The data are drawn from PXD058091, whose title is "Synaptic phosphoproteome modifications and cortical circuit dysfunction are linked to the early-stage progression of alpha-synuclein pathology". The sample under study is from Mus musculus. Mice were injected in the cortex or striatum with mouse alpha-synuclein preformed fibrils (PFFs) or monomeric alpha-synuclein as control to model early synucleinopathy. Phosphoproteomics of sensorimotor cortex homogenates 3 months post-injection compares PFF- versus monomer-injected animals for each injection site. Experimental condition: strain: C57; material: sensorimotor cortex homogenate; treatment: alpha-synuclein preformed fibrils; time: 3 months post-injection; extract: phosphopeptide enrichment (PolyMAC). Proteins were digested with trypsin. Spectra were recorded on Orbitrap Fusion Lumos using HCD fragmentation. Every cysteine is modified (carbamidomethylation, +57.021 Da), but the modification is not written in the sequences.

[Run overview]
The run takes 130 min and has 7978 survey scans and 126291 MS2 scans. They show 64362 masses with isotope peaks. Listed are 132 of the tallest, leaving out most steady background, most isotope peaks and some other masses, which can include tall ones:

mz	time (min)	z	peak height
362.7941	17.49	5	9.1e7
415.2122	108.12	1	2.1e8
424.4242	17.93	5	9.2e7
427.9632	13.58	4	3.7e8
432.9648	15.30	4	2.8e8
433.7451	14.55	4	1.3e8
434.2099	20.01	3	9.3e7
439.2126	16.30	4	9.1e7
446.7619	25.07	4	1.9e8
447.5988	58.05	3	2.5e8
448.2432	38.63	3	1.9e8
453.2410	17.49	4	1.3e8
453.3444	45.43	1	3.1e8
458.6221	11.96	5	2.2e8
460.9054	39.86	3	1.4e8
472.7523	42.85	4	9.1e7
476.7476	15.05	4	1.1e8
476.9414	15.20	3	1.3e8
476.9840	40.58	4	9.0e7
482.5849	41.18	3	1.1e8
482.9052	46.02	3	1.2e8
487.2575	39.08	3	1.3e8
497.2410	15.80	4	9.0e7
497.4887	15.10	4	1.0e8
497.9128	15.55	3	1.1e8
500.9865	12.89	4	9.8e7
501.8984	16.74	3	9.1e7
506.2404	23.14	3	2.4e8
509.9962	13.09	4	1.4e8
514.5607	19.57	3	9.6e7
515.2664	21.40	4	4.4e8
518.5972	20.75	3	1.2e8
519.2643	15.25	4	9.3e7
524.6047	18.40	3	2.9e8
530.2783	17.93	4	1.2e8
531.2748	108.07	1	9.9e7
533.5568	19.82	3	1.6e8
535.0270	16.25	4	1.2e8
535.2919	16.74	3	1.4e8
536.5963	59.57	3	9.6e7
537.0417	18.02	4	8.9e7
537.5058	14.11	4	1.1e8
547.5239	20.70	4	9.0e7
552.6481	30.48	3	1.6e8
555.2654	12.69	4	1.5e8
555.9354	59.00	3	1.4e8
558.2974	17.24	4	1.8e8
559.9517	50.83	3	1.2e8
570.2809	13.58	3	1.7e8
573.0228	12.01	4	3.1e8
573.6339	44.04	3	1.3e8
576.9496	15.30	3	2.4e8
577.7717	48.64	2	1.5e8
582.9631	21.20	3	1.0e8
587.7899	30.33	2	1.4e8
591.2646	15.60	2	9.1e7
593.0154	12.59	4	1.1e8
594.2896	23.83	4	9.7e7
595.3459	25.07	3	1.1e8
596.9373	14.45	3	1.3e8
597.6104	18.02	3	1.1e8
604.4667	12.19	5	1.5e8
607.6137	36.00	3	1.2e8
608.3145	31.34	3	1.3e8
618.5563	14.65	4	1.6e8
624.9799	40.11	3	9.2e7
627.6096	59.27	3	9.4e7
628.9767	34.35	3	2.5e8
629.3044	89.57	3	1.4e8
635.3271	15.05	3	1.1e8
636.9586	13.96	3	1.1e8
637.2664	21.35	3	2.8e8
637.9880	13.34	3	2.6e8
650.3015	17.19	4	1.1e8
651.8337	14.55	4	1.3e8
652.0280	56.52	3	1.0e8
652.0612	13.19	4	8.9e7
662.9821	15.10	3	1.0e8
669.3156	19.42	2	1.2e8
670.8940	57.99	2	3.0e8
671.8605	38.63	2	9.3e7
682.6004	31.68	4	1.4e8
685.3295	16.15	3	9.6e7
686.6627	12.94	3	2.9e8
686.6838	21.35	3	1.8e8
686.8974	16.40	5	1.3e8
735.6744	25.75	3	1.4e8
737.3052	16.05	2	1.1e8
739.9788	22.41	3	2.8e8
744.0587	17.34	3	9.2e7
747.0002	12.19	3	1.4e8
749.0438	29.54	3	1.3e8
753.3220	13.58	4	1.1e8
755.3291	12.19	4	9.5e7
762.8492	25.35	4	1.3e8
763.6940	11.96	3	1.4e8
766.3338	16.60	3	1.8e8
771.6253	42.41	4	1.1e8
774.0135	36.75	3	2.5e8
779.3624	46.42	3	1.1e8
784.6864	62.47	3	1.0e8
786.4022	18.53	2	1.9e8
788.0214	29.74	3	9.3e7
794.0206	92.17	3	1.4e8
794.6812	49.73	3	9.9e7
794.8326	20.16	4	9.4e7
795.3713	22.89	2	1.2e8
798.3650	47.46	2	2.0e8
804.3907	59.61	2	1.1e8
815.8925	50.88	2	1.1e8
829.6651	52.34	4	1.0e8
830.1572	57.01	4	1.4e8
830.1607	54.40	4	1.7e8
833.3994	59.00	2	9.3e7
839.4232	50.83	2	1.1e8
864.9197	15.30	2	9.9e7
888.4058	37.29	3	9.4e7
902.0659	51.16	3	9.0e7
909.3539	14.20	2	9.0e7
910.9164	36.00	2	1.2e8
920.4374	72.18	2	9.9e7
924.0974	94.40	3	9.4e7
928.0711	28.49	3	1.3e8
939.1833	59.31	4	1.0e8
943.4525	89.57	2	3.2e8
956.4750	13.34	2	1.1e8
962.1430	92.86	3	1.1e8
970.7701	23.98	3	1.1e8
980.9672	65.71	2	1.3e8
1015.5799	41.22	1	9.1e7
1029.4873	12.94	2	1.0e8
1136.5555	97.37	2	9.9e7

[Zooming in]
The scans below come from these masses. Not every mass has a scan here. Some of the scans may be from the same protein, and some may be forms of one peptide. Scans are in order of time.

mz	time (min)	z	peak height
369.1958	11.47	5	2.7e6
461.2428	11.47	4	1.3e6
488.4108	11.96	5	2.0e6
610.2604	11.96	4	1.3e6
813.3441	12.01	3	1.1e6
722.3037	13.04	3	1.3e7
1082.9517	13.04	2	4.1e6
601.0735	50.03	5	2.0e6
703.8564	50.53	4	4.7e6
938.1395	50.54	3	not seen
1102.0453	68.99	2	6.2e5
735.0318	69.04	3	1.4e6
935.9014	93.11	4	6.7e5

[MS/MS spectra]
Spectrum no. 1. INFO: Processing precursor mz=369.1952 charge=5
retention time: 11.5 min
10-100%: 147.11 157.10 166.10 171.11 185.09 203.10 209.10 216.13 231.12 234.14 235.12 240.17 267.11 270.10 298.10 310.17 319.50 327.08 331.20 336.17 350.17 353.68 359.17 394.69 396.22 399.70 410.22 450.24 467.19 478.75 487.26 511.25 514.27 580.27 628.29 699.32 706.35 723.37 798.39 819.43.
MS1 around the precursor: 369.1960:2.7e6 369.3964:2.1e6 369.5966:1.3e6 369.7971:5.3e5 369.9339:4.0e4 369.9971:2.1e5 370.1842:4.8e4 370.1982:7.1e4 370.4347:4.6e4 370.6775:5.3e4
Ion assignments: y1 +K = 147.11 | y2 +S = 234.14 | y3 +P = 331.20 | y3^2 = 166.10 | y5 +CH = 628.29 | y6 +A = 699.32 | y6^2 = 350.17 | y7 +V = 798.39 | y7^2 = 399.70 | y9^3 +HA = 336.17 | b6 = 723.37 | b8^2 +IH = 487.26 | y2-H2O = 216.13 | y3-H2O^2 = 157.10 | y4-H2O = 450.24 | b2-NH3 = 240.17 | b6-NH3 = 706.35 | b6-NH3^2 = 353.68 | b7-NH3 = 819.43 | b7-NH3^2 = 410.22 | b8-NH3^2 = 478.75 | b9-NH3^2 = 514.27 | AV internal = 171.11 | PS internal = 185.09 | HA internal = 209.10 | HP internal = 235.12 | HE internal = 267.11 | CH-CO internal = 270.10 | CH internal = 298.10 | HEEA internal = 467.19
Best match: KKHEEAIHAVACHPSK
Est. probability: 0.99
From: Striatin-4 (Strn4, P58404)

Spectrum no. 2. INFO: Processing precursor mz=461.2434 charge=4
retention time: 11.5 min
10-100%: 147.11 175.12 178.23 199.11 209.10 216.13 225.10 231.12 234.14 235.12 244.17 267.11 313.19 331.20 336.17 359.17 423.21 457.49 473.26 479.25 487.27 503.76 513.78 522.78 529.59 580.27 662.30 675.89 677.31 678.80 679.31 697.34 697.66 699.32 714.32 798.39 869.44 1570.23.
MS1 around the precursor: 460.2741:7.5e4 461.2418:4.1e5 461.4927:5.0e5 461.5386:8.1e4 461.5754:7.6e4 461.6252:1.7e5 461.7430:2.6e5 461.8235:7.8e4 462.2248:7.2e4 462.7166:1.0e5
Same neutral mass as scan 1, at another charge and at about the same time. Recurring here: that scan's b8^2, y1, y2, y3, y6, y7 and y9^3.
Ion assignments: y1 +K = 147.11 | y2 +S = 234.14 | y3 +P = 331.20 | y6 +ACH = 699.32 | y7 +V = 798.39 | y8 +A = 869.44 | y9^2 +H = 503.76 | y9^3 = 336.17 | b8^2 = 487.27 | b9^2 +A = 522.78 | y2-H2O = 216.13 | y3-H2O = 313.19 | b9-H2O^2 = 513.78 | HA internal = 209.10 | HE internal = 267.11
Best match: KKHEEAIHAVACHPSK
Est. probability: 0.90
From: Striatin-4 (Strn4, P58404)

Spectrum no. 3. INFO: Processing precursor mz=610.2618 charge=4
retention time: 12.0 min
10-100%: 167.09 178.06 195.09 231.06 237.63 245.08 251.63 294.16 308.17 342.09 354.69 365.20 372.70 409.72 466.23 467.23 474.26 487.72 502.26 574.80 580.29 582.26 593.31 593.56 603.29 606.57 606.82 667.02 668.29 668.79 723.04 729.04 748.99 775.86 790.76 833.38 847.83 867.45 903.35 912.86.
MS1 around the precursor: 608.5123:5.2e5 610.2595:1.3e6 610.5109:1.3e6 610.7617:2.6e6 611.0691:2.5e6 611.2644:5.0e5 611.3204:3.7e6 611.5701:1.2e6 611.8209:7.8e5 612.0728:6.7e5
Ion assignments: y4 = 466.23 | y5 +H = 603.29 | y7^2 +SK = 409.72 | y8^2 +D = 467.23 | y10^2 +DD = 582.26 | y12^2 +GD = 668.29 | y15^2 +DDE = 847.83 | b2 +GH = 195.09 | b3 +V = 294.16 | b4 +A = 365.20 | b5 +H = 502.26 | b5^2 = 251.63 | b6^2 +L = 308.17 | b7^2 +E = 372.70 | b9^2 +DD = 487.72 | y16-H2O^2 = 903.35 | a2 = 167.09 | a5 = 474.26 | DD internal = 231.06 | ED internal = 245.08 | y12^2 isotope = 668.79
Best match: GHVAHLEDDEGDDDDSKHSTMK
Est. probability: 0.99
From: Mitogen-activated protein kinase kinase kinase kinase 3 (Map4k3, Q99JP0)

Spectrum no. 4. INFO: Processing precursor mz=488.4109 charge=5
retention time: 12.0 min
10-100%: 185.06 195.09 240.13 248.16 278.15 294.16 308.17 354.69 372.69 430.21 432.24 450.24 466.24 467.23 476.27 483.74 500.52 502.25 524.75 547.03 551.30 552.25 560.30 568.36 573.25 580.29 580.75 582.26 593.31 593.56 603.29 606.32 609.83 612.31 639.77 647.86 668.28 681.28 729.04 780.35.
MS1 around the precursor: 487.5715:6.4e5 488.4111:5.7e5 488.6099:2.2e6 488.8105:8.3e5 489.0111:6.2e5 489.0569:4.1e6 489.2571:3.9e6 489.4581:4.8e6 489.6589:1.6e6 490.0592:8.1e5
The same neutral mass as scan 3, in a different charge state and at about the same time. The peaks in common include that scan's b5, b6^2, b7^2, y4, y5, y8^2, y10^2 and y12^2.
Ion assignments: y2 +MK = 278.15 | y4 +ST = 466.24 | y5 +H = 603.29 | y8^2 +DSK = 467.23 | y9^2 +D = 524.75 | y10^2 +D = 582.26 | y11^2 +D = 639.77 | y12^2 +G = 668.28 | b2 +GH = 195.09 | b3 +V = 294.16 | b5 +AH = 502.25 | b6^2 +L = 308.17 | b7^2 +E = 372.69 | b8^2 +D = 430.21 | b10^2 +DE = 552.25 | b11^2 +G = 580.75 | y10-H2O^2 = 573.25
Best match: GHVAHLEDDEGDDDDSKHSTMK
Est. probability: 0.99
From: Mitogen-activated protein kinase kinase kinase kinase 3 (Map4k3, Q99JP0)

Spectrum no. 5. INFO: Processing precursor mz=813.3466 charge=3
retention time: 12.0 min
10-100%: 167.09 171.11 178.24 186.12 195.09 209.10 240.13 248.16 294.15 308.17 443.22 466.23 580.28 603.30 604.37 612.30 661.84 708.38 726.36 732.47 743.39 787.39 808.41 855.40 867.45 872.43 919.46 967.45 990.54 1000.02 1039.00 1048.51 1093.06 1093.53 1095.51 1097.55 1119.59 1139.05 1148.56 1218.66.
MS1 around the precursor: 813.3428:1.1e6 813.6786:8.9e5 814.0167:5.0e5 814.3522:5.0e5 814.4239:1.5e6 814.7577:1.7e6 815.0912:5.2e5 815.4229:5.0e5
Same neutral mass as scan 3, at another charge and at about the same time. Recurring here: that scan's b2, b3, b6^2, y4 and y5.
Ion assignments: y4 = 466.23 | y5 +H = 603.30 | b2 +GH = 195.09 | b3 +V = 294.15 | b6^2 +AHL = 308.17 | b7-H2O = 726.36 | a2 = 167.09
Best match: GHVAHLEDDEGDDDDSKHSTMK
Est. probability: 0.60
From: Mitogen-activated protein kinase kinase kinase kinase 3 (Map4k3, Q99JP0), if the peptide is right

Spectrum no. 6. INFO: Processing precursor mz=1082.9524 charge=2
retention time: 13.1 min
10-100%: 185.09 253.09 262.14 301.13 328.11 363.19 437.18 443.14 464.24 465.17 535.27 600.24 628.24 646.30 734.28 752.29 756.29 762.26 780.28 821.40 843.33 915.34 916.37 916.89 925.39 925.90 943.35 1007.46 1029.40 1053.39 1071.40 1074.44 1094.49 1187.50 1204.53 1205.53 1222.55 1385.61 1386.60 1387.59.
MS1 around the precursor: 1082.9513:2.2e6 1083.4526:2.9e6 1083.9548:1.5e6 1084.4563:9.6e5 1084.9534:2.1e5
Ion assignments: y2 +DK = 262.14 | y3 +T = 363.19 | y4 +T = 464.24 | y5 +A = 535.27 | y8 +GTQ = 821.40 | y10 +GE = 1007.46 | y11 +S = 1094.49 | y12 +Q = 1222.55 | y13 +Y = 1385.61 | y17^2 = 925.39 | b7 = 780.28 | b8 +Y = 943.35 | b9 +Q = 1071.40 | y6-NH3 = 646.30 | y12-H2O = 1204.53 | y12-NH3 = 1205.53 | y17-NH3^2 = 916.89 | b7-H2O = 762.26 | b9-H2O = 1053.39 | a7 = 752.29 | a8 = 915.34 | parent-NH3^2 = 1074.44 | DH internal = 253.09 | HY internal = 301.13 | DPD internal = 328.11 | DPDD internal = 443.14 | PDDH internal = 465.17 | PDDHY internal = 628.24 | PDDHYQ internal = 756.29 | y17^2 isotope = 925.90 | y13 isotope = 1386.60
Best match: EADPDDHYQSGEGTQATTDK
Est. probability: 0.99
From: Inositol 1,4,5-trisphosphate-gated calcium channel ITPR1 (Itpr1, P11881)

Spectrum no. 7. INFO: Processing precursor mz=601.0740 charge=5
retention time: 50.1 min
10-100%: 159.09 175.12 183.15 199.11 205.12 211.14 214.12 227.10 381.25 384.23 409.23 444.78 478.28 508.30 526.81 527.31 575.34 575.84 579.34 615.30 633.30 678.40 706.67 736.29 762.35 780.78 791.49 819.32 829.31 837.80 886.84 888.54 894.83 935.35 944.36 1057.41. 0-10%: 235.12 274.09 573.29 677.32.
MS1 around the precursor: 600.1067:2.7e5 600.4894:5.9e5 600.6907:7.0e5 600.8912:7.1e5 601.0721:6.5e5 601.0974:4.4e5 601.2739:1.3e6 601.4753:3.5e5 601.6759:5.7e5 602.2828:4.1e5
Ion assignments: y1 +R = 175.12 | y3 +PH = 409.23 | y3^2 = 205.12 | y4 +V = 508.30 | y5 +A = 579.34 | y6 +V = 678.40 | y7 +L = 791.49 | y8 +P = 888.54 | y8^2 = 444.78 | b2 +VN = 214.12 | b15^2 = 886.84 | b16^2 +D = 944.36 | b18^2 +PE = 1057.41 | b16-H2O^2 = 935.35 | PL-CO internal = 183.15 | PE-CO internal = 199.11 | PL internal = 211.14 | PE internal = 227.10 | PH internal = 235.12 | PLVA internal = 381.25
Best match: VNNPDHSTYHDFDDDDPEPLVAVPHR
Est. probability: 0.90
From: Mitogen-activated protein kinase kinase kinase kinase 3 (Map4k3, Q99JP0)

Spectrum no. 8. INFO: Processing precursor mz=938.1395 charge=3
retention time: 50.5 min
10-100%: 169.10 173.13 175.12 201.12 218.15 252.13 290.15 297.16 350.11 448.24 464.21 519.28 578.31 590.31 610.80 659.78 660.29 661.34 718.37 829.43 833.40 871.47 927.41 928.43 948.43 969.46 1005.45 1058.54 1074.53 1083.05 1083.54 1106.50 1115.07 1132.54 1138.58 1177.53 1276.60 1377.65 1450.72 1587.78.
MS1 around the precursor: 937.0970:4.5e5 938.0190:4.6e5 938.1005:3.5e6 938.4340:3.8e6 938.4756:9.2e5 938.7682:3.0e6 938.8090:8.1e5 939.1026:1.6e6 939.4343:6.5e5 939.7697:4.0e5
Ion assignments: y1 +R = 175.12 | y2 +D = 290.15 | y8 = 928.43 | y13 = 1450.72 | y14 +H = 1587.78 | b12 = 1138.58
Best match: GSSGPAQINQVVSHPSQPLTITAHDDR
Est. probability: 0.60
From: Striatin-4 (Strn4, P58404), if the peptide is right

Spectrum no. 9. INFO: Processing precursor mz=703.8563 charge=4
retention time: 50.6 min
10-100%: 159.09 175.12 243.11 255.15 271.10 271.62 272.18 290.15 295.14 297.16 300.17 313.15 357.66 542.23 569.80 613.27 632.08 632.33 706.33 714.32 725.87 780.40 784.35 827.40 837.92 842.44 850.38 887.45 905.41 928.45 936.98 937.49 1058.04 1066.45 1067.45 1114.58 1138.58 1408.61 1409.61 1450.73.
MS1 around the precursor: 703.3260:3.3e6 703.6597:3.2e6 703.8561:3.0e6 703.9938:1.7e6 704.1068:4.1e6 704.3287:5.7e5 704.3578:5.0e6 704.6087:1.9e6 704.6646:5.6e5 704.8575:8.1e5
Ion assignments: y1 +R = 175.12 | y2 +D = 290.15 | y4 +HD = 542.23 | y4^2 = 271.62 | y5 +A = 613.27 | y6 +T = 714.32 | y6^2 = 357.66 | y7 +I = 827.40 | y8 +T = 928.45 | y10^2 +PL = 569.80 | y13 +PSQ = 1450.73 | y13^2 = 725.87 | y16^2 +VSH = 887.45 | y17^2 +V = 936.98 | y19^2 +NQ = 1058.04 | y20^2 +I = 1114.58 | b12 = 1138.58 | b17^2 = 837.92 | b4-H2O = 271.10 | NQ internal = 243.11 | PSQ-H2O internal = 295.14 | PAQ internal = 297.16 | PSQ internal = 313.15 | y17^2 isotope = 937.49
Best match: GSSGPAQINQVVSHPSQPLTITAHDDR
Est. probability: 0.99
From: Striatin-4 (Strn4, P58404)

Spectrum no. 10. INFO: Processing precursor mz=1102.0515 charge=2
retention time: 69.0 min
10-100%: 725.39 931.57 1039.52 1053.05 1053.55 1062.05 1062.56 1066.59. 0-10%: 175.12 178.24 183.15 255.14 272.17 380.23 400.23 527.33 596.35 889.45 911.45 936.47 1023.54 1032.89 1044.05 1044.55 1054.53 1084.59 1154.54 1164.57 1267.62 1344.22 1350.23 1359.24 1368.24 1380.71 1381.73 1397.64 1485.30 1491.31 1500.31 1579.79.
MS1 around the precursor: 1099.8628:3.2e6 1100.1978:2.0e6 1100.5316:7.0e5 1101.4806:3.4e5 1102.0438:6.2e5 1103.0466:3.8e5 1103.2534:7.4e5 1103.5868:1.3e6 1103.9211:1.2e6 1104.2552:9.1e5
Ion assignments: y1 +R = 175.12 | y2 +P = 272.17 | y4 +GA = 400.23 | y7 +PVE = 725.39 | y9 +GE = 911.45 | y11 +GA = 1039.52 | y12 +N[+0.9840] = 1154.54 | y13 +L = 1267.62 | b5 = 527.33 | b8 +S[+79.9663]LE = 936.47 | b10 +LN[+0.9840] = 1164.57 | y2-NH3 = 255.14 | b6-H3PO4 = 596.35 | b10-H3PO4 = 1066.59 | b14-H3PO4 = 1380.71 | parent-H3PO4^2 = 1053.05 | parent-H3PO4^2 isotope = 1053.55
Best match: SLLGRS[+79.9663]LELN[+0.9840]GAGEPVEGAPR
Est. probability: 0.90
From: Striatin-4 (Strn4, P58404)

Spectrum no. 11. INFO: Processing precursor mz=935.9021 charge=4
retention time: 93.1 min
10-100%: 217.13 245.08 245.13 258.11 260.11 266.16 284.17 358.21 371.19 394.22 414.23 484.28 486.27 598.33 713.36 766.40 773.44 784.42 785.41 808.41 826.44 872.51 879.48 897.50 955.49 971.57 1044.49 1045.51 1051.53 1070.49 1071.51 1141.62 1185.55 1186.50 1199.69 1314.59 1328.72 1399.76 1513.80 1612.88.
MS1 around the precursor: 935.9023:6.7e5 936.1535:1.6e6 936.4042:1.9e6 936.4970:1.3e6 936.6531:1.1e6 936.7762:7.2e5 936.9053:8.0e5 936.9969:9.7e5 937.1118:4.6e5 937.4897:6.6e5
Ion assignments: y2 +HK = 284.17 | y5 +SVQ = 598.33 | y6 +D = 713.36 | y7 +L = 826.44 | y8 +E = 955.49 | y10 +DD = 1185.55 | y11 +E = 1314.59 | b5 = 414.23 | b8 +LEQ = 784.42 | b9 +I = 897.50 | b11 +PF = 1141.62 | y2-H2O = 266.16 | y3-H2O = 394.22 | b8-H2O = 766.40 | b9-H2O = 879.48 | IPF internal = 358.21 | LEQ internal = 371.19 | LEQI internal = 484.28 | QIPF internal = 486.27
Best match: LGGSVLEQIPFLQNCEDEDS[+79.9663]DEDDELDSVQHK
Est. probability: 0.90
From: Striatin-4 (Strn4, P58404)
Another precursor seems to contribute: MQVNAEEVVVGDLVEIK, charge 2, m/z 936.50; its peaks: b2 = 260.11 | y7 = 773.44 | y8 = 872.51 | y9 = 971.57 | y11 = 1199.69 | y12 = 1328.72 | y13 = 1399.76 | y14 = 1513.80 | y15 = 1612.88

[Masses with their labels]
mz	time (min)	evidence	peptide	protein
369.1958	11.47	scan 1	KKHEEAIHAVACHPSK	Strn4
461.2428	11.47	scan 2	KKHEEAIHAVACHPSK	Strn4
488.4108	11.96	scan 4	GHVAHLEDDEGDDDDSKHSTMK	Map4k3
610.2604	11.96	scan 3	GHVAHLEDDEGDDDDSKHSTMK	Map4k3
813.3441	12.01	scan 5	GHVAHLEDDEGDDDDSKHSTMK (uncertain)	Map4k3, if the peptide is right
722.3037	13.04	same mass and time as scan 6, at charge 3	EADPDDHYQSGEGTQATTDK	Itpr1
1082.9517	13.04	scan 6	EADPDDHYQSGEGTQATTDK	Itpr1
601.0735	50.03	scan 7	VNNPDHSTYHDFDDDDPEPLVAVPHR	Map4k3
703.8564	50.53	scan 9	GSSGPAQINQVVSHPSQPLTITAHDDR	Strn4
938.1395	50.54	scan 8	GSSGPAQINQVVSHPSQPLTITAHDDR (uncertain)	Strn4, if the peptide is right
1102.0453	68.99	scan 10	SLLGRS[+79.9663]LELN[+0.9840]GAGEPVEGAPR	Strn4
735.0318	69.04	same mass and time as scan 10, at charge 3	SLLGRS[+79.9663]LELN[+0.9840]GAGEPVEGAPR	Strn4
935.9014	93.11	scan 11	LGGSVLEQIPFLQNCEDEDS[+79.9663]DEDDELDSVQHK	Strn4

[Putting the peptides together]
- Scans 1, 2, 9, 10 and 11: 4 peptides of Striatin-4 (Strn4, P58404). These scans cover residues 201-221, 257-288, 640-666 and 729-744 of its 760 residues. Scan 8 may belong here too.
- Scans 3, 4 and 7: 2 peptides of Mitogen-activated protein kinase kinase kinase kinase 3 (Map4k3, Q99JP0). These scans cover residues 289-314 and 407-428 of its 894 residues. Scan 5 may belong here too.